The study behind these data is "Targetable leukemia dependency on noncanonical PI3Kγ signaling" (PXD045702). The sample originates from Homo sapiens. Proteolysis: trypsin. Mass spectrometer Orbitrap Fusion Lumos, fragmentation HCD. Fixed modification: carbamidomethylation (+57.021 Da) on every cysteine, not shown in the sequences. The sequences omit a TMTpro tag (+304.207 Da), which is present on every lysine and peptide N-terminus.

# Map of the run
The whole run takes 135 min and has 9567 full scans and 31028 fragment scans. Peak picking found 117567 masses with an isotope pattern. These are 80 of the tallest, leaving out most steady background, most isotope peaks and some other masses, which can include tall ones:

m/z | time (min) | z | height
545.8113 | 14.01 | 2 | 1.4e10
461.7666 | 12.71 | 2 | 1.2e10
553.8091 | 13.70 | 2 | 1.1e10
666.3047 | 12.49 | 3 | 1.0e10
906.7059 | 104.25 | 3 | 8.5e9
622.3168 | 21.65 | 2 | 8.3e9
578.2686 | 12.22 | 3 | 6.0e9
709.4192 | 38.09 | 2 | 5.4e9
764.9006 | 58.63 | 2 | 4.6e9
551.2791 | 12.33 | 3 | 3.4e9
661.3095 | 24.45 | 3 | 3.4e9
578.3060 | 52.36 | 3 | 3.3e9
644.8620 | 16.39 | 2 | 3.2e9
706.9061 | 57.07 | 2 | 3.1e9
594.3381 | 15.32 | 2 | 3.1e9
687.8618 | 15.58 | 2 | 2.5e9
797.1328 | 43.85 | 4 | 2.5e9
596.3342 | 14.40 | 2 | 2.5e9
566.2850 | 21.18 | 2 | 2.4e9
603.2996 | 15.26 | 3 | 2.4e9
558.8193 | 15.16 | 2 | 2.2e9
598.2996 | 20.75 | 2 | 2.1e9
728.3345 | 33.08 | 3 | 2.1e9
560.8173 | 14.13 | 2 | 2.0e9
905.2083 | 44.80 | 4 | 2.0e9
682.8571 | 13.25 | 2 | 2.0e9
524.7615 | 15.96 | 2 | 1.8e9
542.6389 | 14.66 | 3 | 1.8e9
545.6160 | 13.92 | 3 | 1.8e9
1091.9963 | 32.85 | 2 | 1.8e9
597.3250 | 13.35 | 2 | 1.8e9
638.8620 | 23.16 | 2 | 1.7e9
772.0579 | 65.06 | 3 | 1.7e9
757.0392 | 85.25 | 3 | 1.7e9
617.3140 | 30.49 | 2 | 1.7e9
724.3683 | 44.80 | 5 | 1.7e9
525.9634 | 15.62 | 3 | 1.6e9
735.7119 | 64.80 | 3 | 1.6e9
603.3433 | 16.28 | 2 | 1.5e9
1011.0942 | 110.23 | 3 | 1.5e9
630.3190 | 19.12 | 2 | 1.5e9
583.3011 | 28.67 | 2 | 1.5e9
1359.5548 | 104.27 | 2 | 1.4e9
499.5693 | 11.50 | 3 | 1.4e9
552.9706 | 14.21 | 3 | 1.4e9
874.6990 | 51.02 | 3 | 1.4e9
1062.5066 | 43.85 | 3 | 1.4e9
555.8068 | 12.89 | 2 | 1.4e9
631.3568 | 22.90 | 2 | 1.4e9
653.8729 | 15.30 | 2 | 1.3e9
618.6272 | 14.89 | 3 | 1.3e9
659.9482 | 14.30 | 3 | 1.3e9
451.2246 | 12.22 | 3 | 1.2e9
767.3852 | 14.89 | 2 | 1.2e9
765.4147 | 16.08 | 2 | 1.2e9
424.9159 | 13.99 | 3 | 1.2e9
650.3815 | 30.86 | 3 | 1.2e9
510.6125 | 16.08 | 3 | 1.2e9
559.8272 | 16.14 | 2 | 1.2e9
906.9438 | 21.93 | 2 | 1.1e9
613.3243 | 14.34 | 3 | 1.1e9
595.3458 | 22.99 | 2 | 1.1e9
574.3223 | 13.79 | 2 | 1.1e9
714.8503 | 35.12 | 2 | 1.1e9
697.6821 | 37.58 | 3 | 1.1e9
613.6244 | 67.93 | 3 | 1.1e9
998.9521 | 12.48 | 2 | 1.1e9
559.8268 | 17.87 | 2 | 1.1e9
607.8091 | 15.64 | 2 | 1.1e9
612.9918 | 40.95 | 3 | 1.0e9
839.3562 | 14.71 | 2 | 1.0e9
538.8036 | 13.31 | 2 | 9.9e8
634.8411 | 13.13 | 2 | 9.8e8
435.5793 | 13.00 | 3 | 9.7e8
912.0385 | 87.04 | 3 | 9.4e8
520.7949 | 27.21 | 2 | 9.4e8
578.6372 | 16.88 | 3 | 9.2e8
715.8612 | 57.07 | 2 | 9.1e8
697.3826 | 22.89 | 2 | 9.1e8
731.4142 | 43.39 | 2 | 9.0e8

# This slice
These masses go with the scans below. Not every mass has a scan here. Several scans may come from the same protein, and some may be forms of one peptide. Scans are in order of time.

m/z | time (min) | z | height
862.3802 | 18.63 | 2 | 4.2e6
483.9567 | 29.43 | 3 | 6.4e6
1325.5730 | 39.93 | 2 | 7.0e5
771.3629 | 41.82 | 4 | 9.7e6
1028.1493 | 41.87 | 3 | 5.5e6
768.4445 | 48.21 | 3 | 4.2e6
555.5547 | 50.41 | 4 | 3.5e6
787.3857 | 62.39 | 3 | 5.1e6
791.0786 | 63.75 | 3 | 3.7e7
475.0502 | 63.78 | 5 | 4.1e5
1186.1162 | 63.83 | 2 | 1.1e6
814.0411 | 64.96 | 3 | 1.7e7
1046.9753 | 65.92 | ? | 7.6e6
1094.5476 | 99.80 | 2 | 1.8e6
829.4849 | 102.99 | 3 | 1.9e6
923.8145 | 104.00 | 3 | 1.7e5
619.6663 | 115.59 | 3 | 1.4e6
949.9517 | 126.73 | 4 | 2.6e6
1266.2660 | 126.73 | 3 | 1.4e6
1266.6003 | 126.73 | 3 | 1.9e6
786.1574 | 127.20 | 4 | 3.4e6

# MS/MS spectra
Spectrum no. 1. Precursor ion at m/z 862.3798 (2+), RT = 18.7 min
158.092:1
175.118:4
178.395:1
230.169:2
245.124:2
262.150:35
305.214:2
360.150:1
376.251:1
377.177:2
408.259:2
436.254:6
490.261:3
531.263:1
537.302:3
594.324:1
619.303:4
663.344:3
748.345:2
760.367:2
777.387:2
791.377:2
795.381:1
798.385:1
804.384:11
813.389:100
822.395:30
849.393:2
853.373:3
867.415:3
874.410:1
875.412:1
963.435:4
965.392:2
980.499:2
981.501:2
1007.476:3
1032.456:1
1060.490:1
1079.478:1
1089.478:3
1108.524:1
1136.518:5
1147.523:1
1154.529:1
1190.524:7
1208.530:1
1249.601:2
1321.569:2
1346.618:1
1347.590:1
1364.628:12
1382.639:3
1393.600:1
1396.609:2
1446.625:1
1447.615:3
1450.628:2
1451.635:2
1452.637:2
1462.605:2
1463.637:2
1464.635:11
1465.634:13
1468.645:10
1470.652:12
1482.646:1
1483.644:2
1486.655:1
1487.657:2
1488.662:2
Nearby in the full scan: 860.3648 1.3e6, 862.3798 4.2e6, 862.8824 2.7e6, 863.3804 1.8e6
Labelled peaks:
- y1-NH3, 158.092
- y1, 175.118
- y2-NH3, 245.124
- y2, 262.150
- intact tag, 305.214
- y3-NH3, 360.150
- y3, 377.177
- a1, 408.259
- b1, 436.254
- y4, 490.261
- b2, 537.302
- b3, 594.324
- y5, 619.303
- b4-H3PO4, 663.344
- y6, 748.345
- b5-H3PO4, 777.387
- precursor-H3PO4++, 813.389
- y7, 849.393
- precursor-H2O++, 853.373
- y8, 963.435
- b7-H3PO4, 1007.476
- y9-H3PO4, 1032.456
- y10-H3PO4, 1089.478
- b8-H3PO4, 1136.518
- y11-H3PO4, 1190.524
- b9-H3PO4, 1249.601
- b9, 1347.590
- b10-H3PO4, 1364.628
- b10, 1462.605
Candidate: MTGS[+79.9663]NTEEIDSR (very high)

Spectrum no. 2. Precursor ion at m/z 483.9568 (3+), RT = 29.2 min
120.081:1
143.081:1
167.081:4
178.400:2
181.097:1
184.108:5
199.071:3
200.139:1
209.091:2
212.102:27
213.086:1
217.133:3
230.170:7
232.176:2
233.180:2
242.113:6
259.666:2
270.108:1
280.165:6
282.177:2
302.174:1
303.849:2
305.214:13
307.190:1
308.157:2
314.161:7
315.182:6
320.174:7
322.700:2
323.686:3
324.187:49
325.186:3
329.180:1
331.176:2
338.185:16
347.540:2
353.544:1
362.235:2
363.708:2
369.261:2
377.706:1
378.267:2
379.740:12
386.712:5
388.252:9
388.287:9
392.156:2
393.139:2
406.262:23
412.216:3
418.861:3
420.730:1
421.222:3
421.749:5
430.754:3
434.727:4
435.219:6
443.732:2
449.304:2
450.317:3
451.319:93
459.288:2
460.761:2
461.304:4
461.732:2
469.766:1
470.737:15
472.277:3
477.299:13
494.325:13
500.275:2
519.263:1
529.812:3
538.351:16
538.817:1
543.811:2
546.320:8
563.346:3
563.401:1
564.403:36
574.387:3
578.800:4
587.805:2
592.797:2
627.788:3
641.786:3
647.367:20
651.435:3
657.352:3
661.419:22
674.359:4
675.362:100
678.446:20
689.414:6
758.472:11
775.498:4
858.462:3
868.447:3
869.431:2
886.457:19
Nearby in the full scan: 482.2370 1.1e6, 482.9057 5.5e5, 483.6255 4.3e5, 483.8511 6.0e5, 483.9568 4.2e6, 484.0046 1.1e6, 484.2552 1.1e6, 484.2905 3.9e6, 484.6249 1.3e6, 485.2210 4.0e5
Labelled peaks:
- int PN-CO, 184.108
- int S[-18.0106]E, 199.071
- int PN, 212.102
- int AS[-18.0106]E, 270.108
- intact tag, 305.214
- int PNL, 325.186
- a1, 378.267
- y4-NH3++, 379.740
- y4++, 388.252
- b1, 406.262
- a2, 449.304
- y1, 451.319
- b2-H2O, 459.288
- b2, 477.299
- b3, 546.320
- y2, 564.403
- a4, 647.367
- b4-H2O, 657.352
- y3-NH3, 661.419
- b4, 675.362
- y3, 678.446
- y4-NH3, 758.472
- y4, 775.498
- a6, 858.462
- b6-H2O, 868.447
- b6-NH3, 869.431
- b6, 886.457
Candidate: TAS[-18.0106]EPNLK (high)

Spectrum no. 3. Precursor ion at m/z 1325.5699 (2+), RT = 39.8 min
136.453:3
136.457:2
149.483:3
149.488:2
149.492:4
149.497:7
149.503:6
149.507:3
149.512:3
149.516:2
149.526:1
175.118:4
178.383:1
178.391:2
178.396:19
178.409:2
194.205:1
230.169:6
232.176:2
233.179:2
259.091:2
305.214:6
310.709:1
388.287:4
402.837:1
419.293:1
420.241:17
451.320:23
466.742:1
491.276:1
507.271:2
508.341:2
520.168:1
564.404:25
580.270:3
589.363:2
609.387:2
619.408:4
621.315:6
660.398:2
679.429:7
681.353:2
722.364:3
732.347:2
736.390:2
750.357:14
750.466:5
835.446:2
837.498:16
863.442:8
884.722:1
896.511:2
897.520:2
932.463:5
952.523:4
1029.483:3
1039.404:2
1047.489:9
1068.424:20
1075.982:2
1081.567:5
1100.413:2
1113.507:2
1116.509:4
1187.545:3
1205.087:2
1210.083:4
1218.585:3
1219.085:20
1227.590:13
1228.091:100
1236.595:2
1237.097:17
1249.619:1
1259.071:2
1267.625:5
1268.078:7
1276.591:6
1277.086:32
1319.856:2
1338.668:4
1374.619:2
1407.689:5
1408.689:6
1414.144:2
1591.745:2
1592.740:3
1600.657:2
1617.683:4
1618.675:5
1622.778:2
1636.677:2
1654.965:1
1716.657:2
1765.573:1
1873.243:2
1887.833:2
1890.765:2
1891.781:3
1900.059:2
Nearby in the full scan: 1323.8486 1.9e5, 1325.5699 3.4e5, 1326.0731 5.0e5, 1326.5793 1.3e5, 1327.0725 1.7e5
Labelled peaks:
- intact tag, 305.214
- b1, 420.241
- y1, 451.320
- b2, 507.271
- y2, 564.404
- b3, 621.315
- y3, 679.429
- a4, 722.364
- b4-H2O, 732.347
- b4, 750.357
- y4, 750.466
- a5, 835.446
- y5, 837.498
- b5, 863.442
- b6-H3PO4, 932.463
- y6, 952.523
- b7-H3PO4, 1047.489
- y7, 1081.567
- y9-H2O, 1249.619
- y9, 1267.625
- y10, 1338.668
- y11-H3PO4, 1407.689
- y11-H3PO4 isotope, 1408.689
Candidate: DSNELS[+79.9663]DS[+79.9663]AGEEDSADLK (very high)

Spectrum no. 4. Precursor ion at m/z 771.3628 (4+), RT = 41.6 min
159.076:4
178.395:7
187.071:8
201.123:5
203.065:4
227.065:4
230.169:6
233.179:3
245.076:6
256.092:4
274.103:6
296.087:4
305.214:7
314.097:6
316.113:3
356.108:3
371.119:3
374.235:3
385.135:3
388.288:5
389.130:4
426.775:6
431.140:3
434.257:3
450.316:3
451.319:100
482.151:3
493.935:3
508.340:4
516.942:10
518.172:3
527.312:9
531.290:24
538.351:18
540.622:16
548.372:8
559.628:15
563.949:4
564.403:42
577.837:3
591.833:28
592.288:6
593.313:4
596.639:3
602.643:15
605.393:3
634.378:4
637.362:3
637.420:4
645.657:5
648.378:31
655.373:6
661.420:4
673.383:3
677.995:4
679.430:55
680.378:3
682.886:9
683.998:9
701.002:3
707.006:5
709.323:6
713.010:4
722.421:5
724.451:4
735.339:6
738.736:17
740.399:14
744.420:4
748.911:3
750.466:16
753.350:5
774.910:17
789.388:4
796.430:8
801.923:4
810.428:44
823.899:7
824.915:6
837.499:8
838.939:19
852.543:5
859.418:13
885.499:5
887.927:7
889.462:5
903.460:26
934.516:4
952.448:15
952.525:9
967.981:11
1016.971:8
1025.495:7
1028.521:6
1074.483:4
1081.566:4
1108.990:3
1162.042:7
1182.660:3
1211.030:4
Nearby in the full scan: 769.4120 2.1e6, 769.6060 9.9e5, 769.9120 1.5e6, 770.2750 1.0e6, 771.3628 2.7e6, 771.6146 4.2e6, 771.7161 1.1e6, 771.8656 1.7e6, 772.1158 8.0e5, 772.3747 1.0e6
Against scan 3, this peptide measures about 432.30 Da heavier. Shared peaks include scan 3's y1, y2, y3, y4, y5, y6 and y7. Moved by the same mass: that scan's b1 to 852.543 (b2 here), b4 to 1182.660 (b5 here).
Labelled peaks:
- int SA, 159.076
- int GE, 187.071
- int DS, 203.065
- int ED-H2O, 227.065
- int ED, 245.076
- int DSA-H2O, 256.092
- int DSA, 274.103
- intact tag, 305.214
- int GEE, 316.113
- int DSAD, 389.130
- b2++, 426.775
- int GEED, 431.140
- y1, 451.319
- b4++, 527.312
- y2, 564.403
- b5++, 591.833
- b6++, 648.378
- y3-H2O, 661.420
- y3, 679.430
- b7-H3PO4++, 682.886
- b8-H3PO4++, 740.399
- y4, 750.466
- b8++, 789.388
- b9-H3PO4++, 823.899
- y5, 837.499
- b2, 852.543
- b10-H3PO4++, 859.418
- b11-H3PO4++, 887.927
- y6-H2O, 934.516
- b12-H3PO4++, 952.448
- y6, 952.525
- b13-H3PO4++, 1016.971
- b14-H3PO4++, 1074.483
- y7, 1081.566
- b5, 1182.660
- b17-H3PO4++, 1211.030
Candidate: KDSNELS[+79.9663]DS[+79.9663]AGEEDSADLK (very high)

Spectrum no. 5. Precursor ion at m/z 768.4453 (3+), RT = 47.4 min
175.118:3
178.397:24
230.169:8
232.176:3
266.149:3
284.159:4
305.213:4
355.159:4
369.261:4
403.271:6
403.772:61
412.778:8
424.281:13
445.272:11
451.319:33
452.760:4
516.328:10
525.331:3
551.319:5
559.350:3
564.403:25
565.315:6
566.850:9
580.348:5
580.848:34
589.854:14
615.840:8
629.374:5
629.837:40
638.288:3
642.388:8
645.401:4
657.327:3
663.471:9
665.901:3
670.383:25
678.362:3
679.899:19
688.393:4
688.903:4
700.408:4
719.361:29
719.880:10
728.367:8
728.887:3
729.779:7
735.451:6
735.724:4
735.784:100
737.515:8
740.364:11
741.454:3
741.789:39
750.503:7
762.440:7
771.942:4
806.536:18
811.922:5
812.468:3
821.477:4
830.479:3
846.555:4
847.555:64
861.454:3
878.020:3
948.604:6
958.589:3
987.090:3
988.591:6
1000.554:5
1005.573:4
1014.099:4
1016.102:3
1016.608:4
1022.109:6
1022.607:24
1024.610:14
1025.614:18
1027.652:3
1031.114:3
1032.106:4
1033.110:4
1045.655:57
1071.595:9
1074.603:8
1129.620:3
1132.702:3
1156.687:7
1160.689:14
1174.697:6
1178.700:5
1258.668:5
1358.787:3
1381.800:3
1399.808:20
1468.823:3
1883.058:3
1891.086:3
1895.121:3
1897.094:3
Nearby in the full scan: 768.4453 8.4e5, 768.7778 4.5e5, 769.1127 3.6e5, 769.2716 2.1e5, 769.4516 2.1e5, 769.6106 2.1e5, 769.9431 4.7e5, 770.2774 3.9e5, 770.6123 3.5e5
Labelled peaks:
- int PSV-H2O, 266.149
- int PSV, 284.159
- intact tag, 305.213
- int PQE, 355.159
- b1++, 369.261
- b2-H3PO4++, 403.772
- y5++, 424.281
- y1, 451.319
- b2++, 452.760
- b4-H3PO4++, 516.328
- y2, 564.403
- b4++, 565.315
- b5-H3PO4++, 580.848
- b6-H3PO4++, 629.374
- b5++, 629.837
- y3, 663.471
- b6++, 678.362
- b7-H3PO4++, 679.899
- y10++, 700.408
- b7-H2O++, 719.880
- b7++, 728.887
- precursor-H3PO4+++, 735.784
- b1, 737.515
- y4, 750.503
- precursor-H2O+++, 762.440
- b9-H3PO4++, 771.942
- b2-H3PO4, 806.536
- b9-H2O++, 811.922
- b10-H3PO4++, 821.477
- y5, 847.555
- b10-H2O++, 861.454
- b11-H3PO4++, 878.020
- y6, 948.604
- y7-H2O, 1027.652
- y7, 1045.655
- b4, 1129.620
- y8-H2O, 1156.687
- b5-H3PO4, 1160.689
- y8, 1174.697
- b5, 1258.668
- b7-H3PO4, 1358.787
- y10-H2O, 1381.800
- y10, 1399.808
- y11-H3PO4, 1468.823
Candidate: KS[+79.9663]PQEPTPSVIK (very high)

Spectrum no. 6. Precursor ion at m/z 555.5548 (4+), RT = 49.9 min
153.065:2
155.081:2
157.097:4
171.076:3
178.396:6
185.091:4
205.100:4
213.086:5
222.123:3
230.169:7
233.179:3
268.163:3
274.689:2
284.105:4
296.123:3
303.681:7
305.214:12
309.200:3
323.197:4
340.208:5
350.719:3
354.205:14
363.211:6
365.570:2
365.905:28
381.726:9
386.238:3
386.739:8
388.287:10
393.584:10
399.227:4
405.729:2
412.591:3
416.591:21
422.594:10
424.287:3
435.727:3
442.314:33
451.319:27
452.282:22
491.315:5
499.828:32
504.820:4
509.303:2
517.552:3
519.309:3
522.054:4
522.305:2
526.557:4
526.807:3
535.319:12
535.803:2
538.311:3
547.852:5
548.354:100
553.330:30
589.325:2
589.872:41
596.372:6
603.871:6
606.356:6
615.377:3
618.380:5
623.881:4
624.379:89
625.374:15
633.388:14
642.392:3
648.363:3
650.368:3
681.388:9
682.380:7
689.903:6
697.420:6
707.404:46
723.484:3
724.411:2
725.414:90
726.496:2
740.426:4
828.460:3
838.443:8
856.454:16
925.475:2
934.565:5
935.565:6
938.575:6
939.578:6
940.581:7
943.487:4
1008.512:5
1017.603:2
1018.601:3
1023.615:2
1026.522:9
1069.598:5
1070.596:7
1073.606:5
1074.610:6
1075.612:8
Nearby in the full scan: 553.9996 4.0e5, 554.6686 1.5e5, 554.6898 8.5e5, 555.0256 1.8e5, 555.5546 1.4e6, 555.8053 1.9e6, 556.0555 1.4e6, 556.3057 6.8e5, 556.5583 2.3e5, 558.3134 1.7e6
Labelled peaks:
- int PD-CO, 185.091
- int PD, 213.086
- intact tag, 305.214
- y4+++, 365.905
- a1, 424.287
- y2++, 442.314
- y1, 451.319
- b1, 452.282
- y3-NH3++, 491.315
- y3++, 499.828
- b2-H2O, 535.319
- y4++, 548.354
- b2, 553.330
- y5-H3PO4++, 589.872
- a3, 596.372
- b3-H2O, 606.356
- y6-H3PO4++, 633.388
- y6++, 682.380
- a4, 697.420
- b4-H2O, 707.404
- b4, 725.414
- a5, 828.460
- b5-H2O, 838.443
- b5, 856.454
- b6-H2O, 925.475
- b6, 943.487
- b7-H3PO4, 1026.522
Candidate: FTATMST[+79.9663]PDKK (very high)

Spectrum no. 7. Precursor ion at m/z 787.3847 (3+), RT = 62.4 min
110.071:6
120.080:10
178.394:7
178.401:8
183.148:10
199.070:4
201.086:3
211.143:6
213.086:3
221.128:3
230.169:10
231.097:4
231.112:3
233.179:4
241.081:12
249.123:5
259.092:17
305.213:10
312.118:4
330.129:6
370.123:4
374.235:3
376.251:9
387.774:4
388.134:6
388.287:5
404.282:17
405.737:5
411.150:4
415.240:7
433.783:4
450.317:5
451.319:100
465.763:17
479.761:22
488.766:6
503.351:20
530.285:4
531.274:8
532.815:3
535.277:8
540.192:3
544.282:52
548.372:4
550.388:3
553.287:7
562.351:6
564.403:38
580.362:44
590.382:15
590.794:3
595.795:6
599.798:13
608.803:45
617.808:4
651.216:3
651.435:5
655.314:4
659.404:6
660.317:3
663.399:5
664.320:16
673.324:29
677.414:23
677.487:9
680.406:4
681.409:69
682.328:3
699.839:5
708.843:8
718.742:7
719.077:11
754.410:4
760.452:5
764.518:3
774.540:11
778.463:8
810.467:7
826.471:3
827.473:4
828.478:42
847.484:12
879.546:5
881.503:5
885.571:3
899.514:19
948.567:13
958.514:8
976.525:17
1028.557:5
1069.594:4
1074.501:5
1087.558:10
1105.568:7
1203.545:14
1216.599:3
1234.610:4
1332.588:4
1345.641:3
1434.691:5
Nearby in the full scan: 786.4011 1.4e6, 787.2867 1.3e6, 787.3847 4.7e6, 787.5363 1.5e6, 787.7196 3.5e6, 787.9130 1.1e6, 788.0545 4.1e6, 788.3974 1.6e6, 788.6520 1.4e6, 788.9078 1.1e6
Labelled peaks:
- imm. F, 120.080
- int EA, 201.086
- int TE-H2O, 213.086
- int FT-CO, 221.128
- int TE, 231.097
- int FT-H2O, 231.112
- int EE-H2O, 241.081
- int FT, 249.123
- int EE, 259.092
- intact tag, 305.213
- int EEA-H2O, 312.118
- int EEA, 330.129
- int EEE-H2O, 370.123
- int EEE, 388.134
- b1, 404.282
- y4-H2O++, 405.737
- y1, 451.319
- b2, 503.351
- y2-H2O, 562.351
- y2, 580.362
- b3, 590.382
- b4-H2O, 659.404
- y3-H2O, 663.399
- b4, 677.414
- y3, 681.409
- y9-NH3++, 699.839
- b5-H2O, 760.452
- b5, 778.463
- y4-H2O, 810.467
- y4, 828.478
- b6-H3PO4, 847.484
- y5-H2O, 881.503
- y5, 899.514
- b7-H3PO4, 976.525
- y6, 1028.557
- b7, 1074.501
- b8-H3PO4, 1105.568
- b8, 1203.545
- b9-H3PO4, 1234.610
- b9, 1332.588
- b11-H3PO4, 1434.691
Candidate: VVSSTS[+79.9663]EEEEAFTEK (high)

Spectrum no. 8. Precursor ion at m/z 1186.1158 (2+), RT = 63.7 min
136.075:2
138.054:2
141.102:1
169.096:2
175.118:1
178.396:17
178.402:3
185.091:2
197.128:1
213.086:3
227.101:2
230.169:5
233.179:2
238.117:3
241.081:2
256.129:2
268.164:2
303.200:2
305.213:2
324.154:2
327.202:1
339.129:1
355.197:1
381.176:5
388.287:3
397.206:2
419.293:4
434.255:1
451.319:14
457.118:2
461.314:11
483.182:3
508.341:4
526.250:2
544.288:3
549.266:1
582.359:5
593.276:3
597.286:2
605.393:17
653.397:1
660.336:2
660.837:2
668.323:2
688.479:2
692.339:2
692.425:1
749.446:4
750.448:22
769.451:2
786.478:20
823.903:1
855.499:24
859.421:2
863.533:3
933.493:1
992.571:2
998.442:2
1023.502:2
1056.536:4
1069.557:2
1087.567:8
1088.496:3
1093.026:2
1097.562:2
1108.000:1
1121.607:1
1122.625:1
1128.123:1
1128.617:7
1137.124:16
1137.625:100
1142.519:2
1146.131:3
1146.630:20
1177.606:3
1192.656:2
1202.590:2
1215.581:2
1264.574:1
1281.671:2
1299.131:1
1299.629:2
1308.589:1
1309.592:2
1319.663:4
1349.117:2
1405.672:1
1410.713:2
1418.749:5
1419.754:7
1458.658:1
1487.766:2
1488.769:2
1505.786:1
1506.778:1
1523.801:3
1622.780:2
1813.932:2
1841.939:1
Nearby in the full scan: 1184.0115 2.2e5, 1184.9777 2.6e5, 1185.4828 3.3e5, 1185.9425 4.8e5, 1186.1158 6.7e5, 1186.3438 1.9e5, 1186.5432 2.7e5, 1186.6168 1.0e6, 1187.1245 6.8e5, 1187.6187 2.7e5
Labelled peaks:
- intact tag, 305.213
- y1, 451.319
- b1, 461.314
- y2, 582.359
- y3, 653.397
- y4, 750.448
- b4-NH3, 769.451
- b4, 786.478
- b5-H3PO4, 855.499
- y5, 863.533
- y6, 992.571
- y7, 1121.607
- precursor-H3PO4++, 1137.124
- precursor-NH3++, 1177.606
- y8, 1192.656
- b9-H3PO4, 1281.671
- b10-H3PO4, 1410.713
- y10, 1418.749
- y10 isotope, 1419.754
- y11-H3PO4, 1487.766
- y11-H3PO4 isotope, 1488.769
- b11-H3PO4, 1523.801
Candidate: RPLDS[+79.9663]PEAEELPAMK (very high)

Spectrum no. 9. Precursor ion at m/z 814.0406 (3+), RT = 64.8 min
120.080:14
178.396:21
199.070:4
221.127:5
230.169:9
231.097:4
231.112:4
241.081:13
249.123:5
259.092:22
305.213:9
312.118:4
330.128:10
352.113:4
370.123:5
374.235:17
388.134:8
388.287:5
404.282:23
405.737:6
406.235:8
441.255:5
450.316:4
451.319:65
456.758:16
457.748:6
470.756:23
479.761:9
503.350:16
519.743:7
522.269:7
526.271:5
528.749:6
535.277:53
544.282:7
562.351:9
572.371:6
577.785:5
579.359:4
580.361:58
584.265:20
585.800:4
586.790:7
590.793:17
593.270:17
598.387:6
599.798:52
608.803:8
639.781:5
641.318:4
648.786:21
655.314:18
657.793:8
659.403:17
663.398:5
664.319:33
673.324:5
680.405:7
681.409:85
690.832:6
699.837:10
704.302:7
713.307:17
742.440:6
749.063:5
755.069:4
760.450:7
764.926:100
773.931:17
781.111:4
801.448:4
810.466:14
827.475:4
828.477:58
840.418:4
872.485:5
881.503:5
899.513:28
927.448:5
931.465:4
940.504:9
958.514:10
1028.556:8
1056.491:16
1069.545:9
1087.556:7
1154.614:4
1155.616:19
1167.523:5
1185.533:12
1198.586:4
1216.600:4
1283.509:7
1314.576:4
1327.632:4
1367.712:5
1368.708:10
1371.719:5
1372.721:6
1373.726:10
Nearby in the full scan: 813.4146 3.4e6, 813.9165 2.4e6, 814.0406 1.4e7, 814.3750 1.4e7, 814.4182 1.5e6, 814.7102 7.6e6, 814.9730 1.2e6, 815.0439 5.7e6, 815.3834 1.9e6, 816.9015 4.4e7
Against scan 7, this peptide measures about 79.97 Da heavier. Shared peaks include that scan's b1, b2, y1, y2, y3, y4, y5 and y6. Shifted by that mass: that scan's b8 to 1283.509.
Labelled peaks:
- imm. F, 120.080
- intact tag, 305.213
- int EEA-H2O, 312.118
- int EEA, 330.128
- int EEE-H2O, 370.123
- int EEE, 388.134
- b1, 404.282
- y4-H2O++, 405.737
- y5-H2O++, 441.255
- y1, 451.319
- b2, 503.350
- y2-H2O, 562.351
- b3-H3PO4, 572.371
- y2, 580.361
- b4-H3PO4, 659.403
- y3-H2O, 663.398
- y3, 681.409
- y9-NH3++, 699.837
- b5-H3PO4, 760.450
- y4-H2O, 810.466
- y4, 828.477
- b5-H2O, 840.418
- y5-H2O, 881.503
- y5, 899.513
- b6-H3PO4, 927.448
- y6, 1028.556
- b7-H3PO4, 1056.491
- b8-H3PO4, 1185.533
- b8, 1283.509
- b9-H3PO4, 1314.576
Candidate: VVS[+79.9663]STS[+79.9663]EEEEAFTEK (moderate); else VVSS[+79.9663]TS[+79.9663]EEEEAFTEK (very low)
Too few site-determining ions to place the modification firmly.

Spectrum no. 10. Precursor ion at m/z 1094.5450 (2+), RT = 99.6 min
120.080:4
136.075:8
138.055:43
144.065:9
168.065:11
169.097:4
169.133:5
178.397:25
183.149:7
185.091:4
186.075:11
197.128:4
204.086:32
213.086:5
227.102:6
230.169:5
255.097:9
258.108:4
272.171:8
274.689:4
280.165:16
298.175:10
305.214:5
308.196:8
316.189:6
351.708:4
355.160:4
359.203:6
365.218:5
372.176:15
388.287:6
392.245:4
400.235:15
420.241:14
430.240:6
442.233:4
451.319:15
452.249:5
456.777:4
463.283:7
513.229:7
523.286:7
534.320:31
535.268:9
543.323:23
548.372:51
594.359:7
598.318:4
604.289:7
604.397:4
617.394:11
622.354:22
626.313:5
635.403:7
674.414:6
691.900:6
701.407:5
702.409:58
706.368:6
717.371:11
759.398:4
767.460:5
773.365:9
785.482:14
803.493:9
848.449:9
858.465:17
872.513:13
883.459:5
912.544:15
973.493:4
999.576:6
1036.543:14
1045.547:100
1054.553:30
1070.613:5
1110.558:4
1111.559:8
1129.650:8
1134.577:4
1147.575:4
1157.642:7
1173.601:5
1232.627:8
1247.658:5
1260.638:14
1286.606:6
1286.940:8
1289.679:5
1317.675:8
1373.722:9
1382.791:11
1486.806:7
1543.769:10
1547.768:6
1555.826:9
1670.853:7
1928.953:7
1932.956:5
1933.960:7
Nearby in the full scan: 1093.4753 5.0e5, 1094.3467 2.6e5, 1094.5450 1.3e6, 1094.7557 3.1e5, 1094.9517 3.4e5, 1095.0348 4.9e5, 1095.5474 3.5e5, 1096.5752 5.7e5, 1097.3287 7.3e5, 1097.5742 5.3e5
Labelled peaks:
- intact tag, 305.214
- y3, 359.203
- a1, 392.245
- b1, 420.241
- y4, 430.240
- b2, 535.268
- y5, 543.323
- b3-H3PO4, 604.289
- b4-H3PO4, 717.371
- y7, 759.398
- y8, 858.465
- y9, 973.493
- precursor-H3PO4++, 1045.547
- y11, 1173.601
- b9-H3PO4, 1232.627
- y12, 1260.638
- y13, 1373.722
- y14, 1486.806
- b12-H3PO4, 1547.768
- y15-H3PO4, 1555.826
- y16-H3PO4, 1670.853
Candidate: DDS[+79.9663]IISSLDVTDIAPSR (high)

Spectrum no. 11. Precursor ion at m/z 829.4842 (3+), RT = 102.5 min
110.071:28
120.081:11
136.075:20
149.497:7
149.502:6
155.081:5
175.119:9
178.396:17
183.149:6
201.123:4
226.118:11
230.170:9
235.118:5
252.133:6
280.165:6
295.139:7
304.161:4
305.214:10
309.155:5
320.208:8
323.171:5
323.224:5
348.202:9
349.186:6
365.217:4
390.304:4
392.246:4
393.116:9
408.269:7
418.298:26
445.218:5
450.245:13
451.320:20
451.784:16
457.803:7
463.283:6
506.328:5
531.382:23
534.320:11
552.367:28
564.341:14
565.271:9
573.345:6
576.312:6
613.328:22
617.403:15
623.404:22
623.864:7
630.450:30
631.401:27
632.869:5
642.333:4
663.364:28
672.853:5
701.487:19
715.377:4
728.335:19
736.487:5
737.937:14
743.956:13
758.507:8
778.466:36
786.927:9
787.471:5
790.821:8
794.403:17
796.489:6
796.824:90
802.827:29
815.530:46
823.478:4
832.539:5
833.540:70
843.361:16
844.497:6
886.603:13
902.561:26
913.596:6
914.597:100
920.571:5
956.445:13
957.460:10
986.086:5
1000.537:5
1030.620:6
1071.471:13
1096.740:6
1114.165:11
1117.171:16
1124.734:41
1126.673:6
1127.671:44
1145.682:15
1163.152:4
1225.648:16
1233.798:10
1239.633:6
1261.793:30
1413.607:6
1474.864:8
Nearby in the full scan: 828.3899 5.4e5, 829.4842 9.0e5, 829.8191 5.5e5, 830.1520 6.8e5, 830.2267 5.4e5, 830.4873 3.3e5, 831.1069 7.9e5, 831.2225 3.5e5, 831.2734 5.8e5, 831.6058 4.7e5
Labelled peaks:
- imm. H, 110.071
- int PQ, 226.118
- int HP, 235.118
- intact tag, 305.214
- int PLH, 348.202
- a1, 390.304
- int PQS[+79.9663], 393.116
- y5-H2O++, 408.269
- b1, 418.298
- y1, 451.320
- y6-H3PO4++, 451.784
- b2, 531.382
- y2, 552.367
- y8-H3PO4++, 564.341
- y8++, 613.328
- y3, 623.404
- b3, 630.450
- b10++, 631.401
- y9-H3PO4++, 632.869
- y9-H2O++, 672.853
- b4, 701.487
- y4, 736.487
- y11-H3PO4++, 737.937
- b12++, 743.956
- b5, 758.507
- b13-H3PO4++, 778.466
- y11++, 786.927
- y12-H3PO4++, 787.471
- precursor-H3PO4+++, 796.824
- b6, 815.530
- precursor-H2O+++, 823.478
- y5, 833.540
- y14-H3PO4++, 844.497
- a7, 886.603
- y6-H3PO4, 902.561
- b7, 914.597
- y17-H3PO4++, 986.086
- y6, 1000.537
- y7-H3PO4, 1030.620
- a9, 1096.740
- b9, 1124.734
- y8-H3PO4, 1127.671
- y8, 1225.648
- a10, 1233.798
- b10, 1261.793
- y11-H3PO4, 1474.864
Candidate: LLVAGGVPLHPQS[+79.9663]PLATK (very high)

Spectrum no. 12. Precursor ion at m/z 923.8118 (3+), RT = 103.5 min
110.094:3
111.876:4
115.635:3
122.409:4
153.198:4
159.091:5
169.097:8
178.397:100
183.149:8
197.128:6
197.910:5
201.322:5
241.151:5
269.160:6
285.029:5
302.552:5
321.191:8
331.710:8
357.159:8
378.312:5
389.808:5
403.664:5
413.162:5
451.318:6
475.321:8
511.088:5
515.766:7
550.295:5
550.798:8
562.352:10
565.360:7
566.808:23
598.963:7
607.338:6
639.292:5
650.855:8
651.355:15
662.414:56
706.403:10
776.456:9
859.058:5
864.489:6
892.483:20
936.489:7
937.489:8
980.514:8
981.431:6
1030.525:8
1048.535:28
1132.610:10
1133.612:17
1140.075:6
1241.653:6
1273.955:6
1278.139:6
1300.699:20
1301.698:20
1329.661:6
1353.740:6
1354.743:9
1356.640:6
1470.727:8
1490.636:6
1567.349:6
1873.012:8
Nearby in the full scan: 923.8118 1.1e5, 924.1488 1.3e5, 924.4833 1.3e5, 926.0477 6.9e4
Labelled peaks:
- imm. W, 159.091
- y3++, 331.710
- int PVC, 357.159
- y1, 451.318
- b2, 475.321
- b3, 562.352
- y2, 565.360
- y7++, 566.808
- int PAPVCN, 639.292
- y9++, 650.855
- y3, 662.414
- b5, 706.403
- y4, 776.456
- a6, 864.489
- b6, 892.483
- y5, 936.489
- y5 isotope, 937.489
- b8-H3PO4, 1048.535
- y7, 1132.610
- y9, 1300.699
- y9 isotope, 1301.698
- b10, 1356.640
Candidate: GLSSGWSS[+79.9663]PLLPAPVCNPNK (moderate); else GLSSGWS[+79.9663]SPLLPAPVCNPNK (very low)
Too few site-determining ions to place the modification firmly.

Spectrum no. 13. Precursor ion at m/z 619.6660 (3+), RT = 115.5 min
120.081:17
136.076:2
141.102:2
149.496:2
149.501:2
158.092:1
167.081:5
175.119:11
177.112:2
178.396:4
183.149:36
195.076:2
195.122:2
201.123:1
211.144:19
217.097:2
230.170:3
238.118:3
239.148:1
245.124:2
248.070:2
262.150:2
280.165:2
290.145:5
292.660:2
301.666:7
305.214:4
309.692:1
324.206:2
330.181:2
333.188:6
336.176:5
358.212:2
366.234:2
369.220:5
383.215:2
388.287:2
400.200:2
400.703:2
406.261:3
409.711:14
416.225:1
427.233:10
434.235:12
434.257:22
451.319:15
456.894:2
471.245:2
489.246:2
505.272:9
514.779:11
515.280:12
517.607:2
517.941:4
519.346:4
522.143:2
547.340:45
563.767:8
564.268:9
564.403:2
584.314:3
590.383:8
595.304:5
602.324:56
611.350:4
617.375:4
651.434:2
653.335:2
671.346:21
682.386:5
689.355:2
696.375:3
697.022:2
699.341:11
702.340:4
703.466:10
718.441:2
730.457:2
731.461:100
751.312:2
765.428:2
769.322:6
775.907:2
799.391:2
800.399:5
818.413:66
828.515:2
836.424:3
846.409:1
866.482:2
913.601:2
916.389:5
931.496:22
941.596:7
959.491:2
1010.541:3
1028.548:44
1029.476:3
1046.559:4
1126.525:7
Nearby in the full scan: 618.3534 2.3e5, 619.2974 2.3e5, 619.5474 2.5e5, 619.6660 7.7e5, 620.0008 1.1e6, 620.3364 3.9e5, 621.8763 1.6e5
Labelled peaks:
- imm. F, 120.081
- y1-NH3, 158.092
- y1, 175.119
- int LP-CO, 183.149
- int LP, 211.144
- y2-NH3, 245.124
- y2, 262.150
- y6-H2O++, 292.660
- y6++, 301.666
- intact tag, 305.214
- y3, 333.188
- y7-H3PO4++, 336.176
- int PLF, 358.212
- a1, 406.261
- y8-H3PO4++, 409.711
- y4-H2O, 416.225
- y4, 434.235
- b1, 434.257
- y5, 505.272
- y10-H3PO4++, 514.779
- y10-H3PO4++ isotope, 515.280
- a2, 519.346
- b2, 547.340
- y10++, 563.767
- y10++ isotope, 564.268
- y6-H2O, 584.314
- a3, 590.383
- y6, 602.324
- y7-H3PO4, 671.346
- a4, 703.466
- b4, 731.461
- y7-H2O, 751.312
- y7, 769.322
- y8-H3PO4, 818.413
- b5, 828.515
- a6, 913.601
- y8, 916.389
- y9-H3PO4, 931.496
- b6, 941.596
- y10-H3PO4, 1028.548
- y9, 1029.476
- y10, 1126.525
Candidate: ELALPLFS[+79.9663]PATASR (very high)

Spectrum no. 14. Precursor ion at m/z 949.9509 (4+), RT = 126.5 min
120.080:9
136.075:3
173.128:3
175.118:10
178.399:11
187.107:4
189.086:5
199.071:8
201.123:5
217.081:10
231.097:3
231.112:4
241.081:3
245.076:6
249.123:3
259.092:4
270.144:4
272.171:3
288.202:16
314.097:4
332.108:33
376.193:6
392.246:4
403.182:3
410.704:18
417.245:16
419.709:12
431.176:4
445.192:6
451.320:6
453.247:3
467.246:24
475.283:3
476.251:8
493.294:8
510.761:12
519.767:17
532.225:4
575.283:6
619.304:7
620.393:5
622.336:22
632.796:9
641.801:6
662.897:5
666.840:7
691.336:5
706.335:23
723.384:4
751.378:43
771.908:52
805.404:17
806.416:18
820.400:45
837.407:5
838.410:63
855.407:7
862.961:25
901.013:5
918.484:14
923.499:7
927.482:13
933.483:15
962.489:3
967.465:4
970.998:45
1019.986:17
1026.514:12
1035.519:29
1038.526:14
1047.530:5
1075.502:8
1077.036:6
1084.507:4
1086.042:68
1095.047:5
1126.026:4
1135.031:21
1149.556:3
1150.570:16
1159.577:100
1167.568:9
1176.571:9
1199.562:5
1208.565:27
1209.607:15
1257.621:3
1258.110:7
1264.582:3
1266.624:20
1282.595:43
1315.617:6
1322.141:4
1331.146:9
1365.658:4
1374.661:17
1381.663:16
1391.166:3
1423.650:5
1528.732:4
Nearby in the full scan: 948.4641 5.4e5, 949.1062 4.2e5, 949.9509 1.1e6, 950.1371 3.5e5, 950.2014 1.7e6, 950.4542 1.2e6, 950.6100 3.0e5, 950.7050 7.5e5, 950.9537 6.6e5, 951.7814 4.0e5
Labelled peaks:
- imm. F, 120.080
- int SL-CO, 173.128
- y1, 175.118
- int VS, 187.107
- int ES-CO, 189.086
- int ES-H2O, 199.071
- int SL, 201.123
- int ES, 217.081
- int TE, 231.097
- int FT-H2O, 231.112
- int EE-H2O, 241.081
- int ED, 245.076
- int FT, 249.123
- int EE, 259.092
- y2, 288.202
- int SED-H2O, 314.097
- int SED, 332.108
- b1, 392.246
- y3, 417.245
- int SEDV, 431.176
- int LSED, 445.192
- b2-H2O, 475.283
- b2, 493.294
- y5, 619.304
- b3, 622.336
- y11++, 666.840
- y6, 706.335
- y12++, 723.384
- b4, 751.378
- y13++, 771.908
- y7, 805.404
- y14-H3PO4++, 806.416
- b5-H2O, 820.400
- b5, 838.410
- y14++, 855.407
- y15-H3PO4++, 862.961
- y8, 918.484
- y16-H3PO4++, 927.482
- b6-H2O, 933.483
- y16-H2O++, 967.465
- y17-H3PO4++, 970.998
- y17++, 1019.986
- y18-H3PO4++, 1035.519
- b7, 1038.526
- y9, 1047.530
- y18-H2O++, 1075.502
- y18++, 1084.507
- y19-H3PO4++, 1086.042
- y19-H2O++, 1126.026
- y19++, 1135.031
- b8-H2O, 1149.556
- y20-H3PO4++, 1159.577
- b8, 1167.568
- y10, 1176.571
- y20-H2O++, 1199.562
- y20++, 1208.565
- y21++, 1258.110
- b9-H2O, 1264.582
- y22-H3PO4++, 1266.624
- b9, 1282.595
- y22++, 1315.617
- y23-H3PO4++, 1331.146
- y24-H3PO4++, 1374.661
- b10, 1381.663
- b22-H3PO4++, 1391.166
- y24++, 1423.650
- b11, 1528.732
Candidate: STEESLSEDVFTESELS[+79.9663]PIREELVSSDELR (very high)

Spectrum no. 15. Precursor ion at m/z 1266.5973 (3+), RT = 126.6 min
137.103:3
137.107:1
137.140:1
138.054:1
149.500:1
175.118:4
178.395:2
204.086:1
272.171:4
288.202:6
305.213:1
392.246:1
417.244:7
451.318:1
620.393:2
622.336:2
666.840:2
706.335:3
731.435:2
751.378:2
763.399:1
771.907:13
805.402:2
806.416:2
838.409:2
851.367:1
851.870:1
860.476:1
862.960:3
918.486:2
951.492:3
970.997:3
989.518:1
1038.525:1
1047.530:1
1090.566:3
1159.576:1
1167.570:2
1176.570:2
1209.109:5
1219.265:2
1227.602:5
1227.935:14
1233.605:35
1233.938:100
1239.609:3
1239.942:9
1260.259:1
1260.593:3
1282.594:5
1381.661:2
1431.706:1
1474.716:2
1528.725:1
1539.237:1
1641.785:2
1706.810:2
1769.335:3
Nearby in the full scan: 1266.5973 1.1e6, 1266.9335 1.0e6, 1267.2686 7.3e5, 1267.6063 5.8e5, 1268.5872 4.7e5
Labelled peaks:
- y1, 175.118
- y2, 288.202
- intact tag, 305.213
- b1, 392.246
- y3, 417.244
- b3, 622.336
- y11++, 666.840
- y6, 706.335
- b4, 751.378
- y13-NH3++, 763.399
- y13++, 771.907
- y7, 805.402
- y14-H3PO4++, 806.416
- b5, 838.409
- y15-H3PO4++, 862.960
- y8, 918.486
- b6, 951.492
- y17-H3PO4++, 970.997
- b7, 1038.525
- y9, 1047.530
- y20-H3PO4++, 1159.576
- b8, 1167.570
- y10, 1176.570
- y21-H3PO4++, 1209.109
- precursor-H3PO4+++, 1233.605
- precursor-H3PO4+++ isotope, 1233.938
- precursor-H2O+++, 1260.259
- precursor-NH3+++, 1260.593
- b9, 1282.594
- b10, 1381.661
- y26-H3PO4++, 1474.716
- b11, 1528.725
- y27-H3PO4++, 1539.237
- b27-H3PO4++, 1641.785
Candidate: STEESLSEDVFTESELS[+79.9663]PIREELVSSDELR as its M+1 isotope (very high)

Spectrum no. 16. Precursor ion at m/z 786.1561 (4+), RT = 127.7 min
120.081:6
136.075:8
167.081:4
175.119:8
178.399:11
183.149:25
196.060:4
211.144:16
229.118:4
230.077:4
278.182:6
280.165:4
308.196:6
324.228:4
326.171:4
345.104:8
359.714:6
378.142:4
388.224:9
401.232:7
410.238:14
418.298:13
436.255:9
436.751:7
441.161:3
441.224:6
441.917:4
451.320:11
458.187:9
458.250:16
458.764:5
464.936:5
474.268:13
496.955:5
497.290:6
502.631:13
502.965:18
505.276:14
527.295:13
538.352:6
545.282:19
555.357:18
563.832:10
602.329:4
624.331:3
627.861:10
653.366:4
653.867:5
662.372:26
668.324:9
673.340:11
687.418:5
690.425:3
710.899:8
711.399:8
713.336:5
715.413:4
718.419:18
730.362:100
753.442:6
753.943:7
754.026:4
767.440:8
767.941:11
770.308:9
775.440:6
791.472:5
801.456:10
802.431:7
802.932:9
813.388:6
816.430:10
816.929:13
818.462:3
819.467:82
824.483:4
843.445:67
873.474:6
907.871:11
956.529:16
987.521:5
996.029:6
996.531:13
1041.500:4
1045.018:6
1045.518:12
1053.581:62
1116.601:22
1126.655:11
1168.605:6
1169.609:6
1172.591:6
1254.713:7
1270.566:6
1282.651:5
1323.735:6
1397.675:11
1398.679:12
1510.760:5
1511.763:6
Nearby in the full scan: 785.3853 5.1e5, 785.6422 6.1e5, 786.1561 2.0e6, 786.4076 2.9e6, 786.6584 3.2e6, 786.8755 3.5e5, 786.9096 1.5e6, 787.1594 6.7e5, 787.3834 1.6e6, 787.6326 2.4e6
Labelled peaks:
- imm. Y, 136.075
- y1, 175.119
- int PL-CO, 183.149
- int PL, 211.144
- int ID, 229.118
- int DN, 230.077
- b2++, 278.182
- int PPL, 308.196
- int PII, 324.228
- int DPL, 326.171
- int DND, 345.104
- b3++, 359.714
- int S[+79.9663]PI, 378.142
- b4-H2O++, 401.232
- b4++, 410.238
- b1, 418.298
- int PPLQ, 436.255
- y3-NH3, 441.224
- int IDND, 458.187
- y3, 458.250
- b5++, 458.764
- y9++, 527.295
- y4, 545.282
- b2, 555.357
- b7++, 563.832
- b8++, 627.861
- b9-H3PO4++, 662.372
- int PIIDND, 668.324
- y5, 673.340
- a3, 690.425
- b10-H3PO4++, 710.899
- b10-H3PO4++ isotope, 711.399
- y6-NH3, 713.336
- b3, 718.419
- y6, 730.362
- b11-H3PO4++, 767.440
- b11-H3PO4++ isotope, 767.941
- a4, 791.472
- b4-H2O, 801.456
- b11++, 816.430
- b11++ isotope, 816.929
- b4, 819.467
- y7, 843.445
- y8, 956.529
- b15-H3PO4++, 996.029
- b15-H3PO4++ isotope, 996.531
- b15++, 1045.018
- b15++ isotope, 1045.518
- y9, 1053.581
- b7, 1126.655
- y10, 1168.605
- y10 isotope, 1169.609
- b8, 1254.713
- y11, 1282.651
- b9-H3PO4, 1323.735
- y12, 1397.675
- y12 isotope, 1398.679
- y13, 1510.760
- y13 isotope, 1511.763
Candidate: LHYTPPLQS[+79.9663]PIIDNDPLLGQSPWR (very high)

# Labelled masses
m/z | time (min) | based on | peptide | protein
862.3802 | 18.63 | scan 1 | MTGS[+79.9663]NTEEIDSR | OXR1
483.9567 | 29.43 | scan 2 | TAS[-18.0106]EPNLK | HDAC9 (or a close relative)
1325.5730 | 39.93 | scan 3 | DSNELS[+79.9663]DS[+79.9663]AGEEDSADLK | MORC2
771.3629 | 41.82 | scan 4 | KDSNELS[+79.9663]DS[+79.9663]AGEEDSADLK | MORC2
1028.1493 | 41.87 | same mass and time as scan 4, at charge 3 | KDSNELS[+79.9663]DS[+79.9663]AGEEDSADLK | MORC2
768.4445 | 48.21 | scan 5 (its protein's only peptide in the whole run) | KS[+79.9663]PQEPTPSVIK | ELK4 (rests on one peptide)
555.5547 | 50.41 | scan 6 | FTATMST[+79.9663]PDKK | LIN9
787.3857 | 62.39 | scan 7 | VVSSTS[+79.9663]EEEEAFTEK | OXR1
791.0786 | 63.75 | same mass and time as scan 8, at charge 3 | RPLDS[+79.9663]PEAEELPAMK | TAF3
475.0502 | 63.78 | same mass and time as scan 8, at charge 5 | RPLDS[+79.9663]PEAEELPAMK | TAF3
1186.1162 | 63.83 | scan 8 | RPLDS[+79.9663]PEAEELPAMK | TAF3
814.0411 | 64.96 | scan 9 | VVS[+79.9663]STS[+79.9663]EEEEAFTEK (site uncertain) | OXR1
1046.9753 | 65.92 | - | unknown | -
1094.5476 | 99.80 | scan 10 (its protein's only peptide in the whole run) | DDS[+79.9663]IISSLDVTDIAPSR | XRCC4 (rests on one peptide)
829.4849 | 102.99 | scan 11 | LLVAGGVPLHPQS[+79.9663]PLATK | HDAC9
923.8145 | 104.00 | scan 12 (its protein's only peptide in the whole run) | GLSSGWSS[+79.9663]PLLPAPVCNPNK (site uncertain) | PASK (rests on one peptide)
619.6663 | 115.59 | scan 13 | ELALPLFS[+79.9663]PATASR | TAF3
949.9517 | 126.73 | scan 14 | STEESLSEDVFTESELS[+79.9663]PIREELVSSDELR | OXR1
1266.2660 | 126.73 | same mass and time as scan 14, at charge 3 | STEESLSEDVFTESELS[+79.9663]PIREELVSSDELR | OXR1
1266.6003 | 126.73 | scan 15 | STEESLSEDVFTESELS[+79.9663]PIREELVSSDELR as its M+1 isotope | OXR1
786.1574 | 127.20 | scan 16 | LHYTPPLQS[+79.9663]PIIDNDPLLGQSPWR | LIN9

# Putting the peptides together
- Scans 1, 7, 9, 14 and 15: 3 peptides of Oxidation resistance protein 1 (OXR1, Q8N573). These scans cover residues 199-213, 304-315 and 330-359 of its 874 residues.
- Scans 2 and 11: 2 peptides of Histone deacetylase 9 (HDAC9, Q9UKV0). These scans cover residues 218-225 and 410-427 of its 1011 residues. 1 of the peptides could also come from a close relative.
- Scans 3 and 4: 2 peptides of ATPase MORC2 (MORC2, Q9Y6X9). These scans cover residues 771-789 of its 1032 residues.
- Scans 6 and 16: 2 peptides of Protein lin-9 homolog (LIN9, Q5TKA1). These scans cover residues 90-100 and 301-324 of its 542 residues.
- Scans 8 and 13: 2 peptides of Transcription initiation factor TFIID subunit 3 (TAF3, Q5VWG9). These scans cover residues 179-193 and 660-673 of its 929 residues.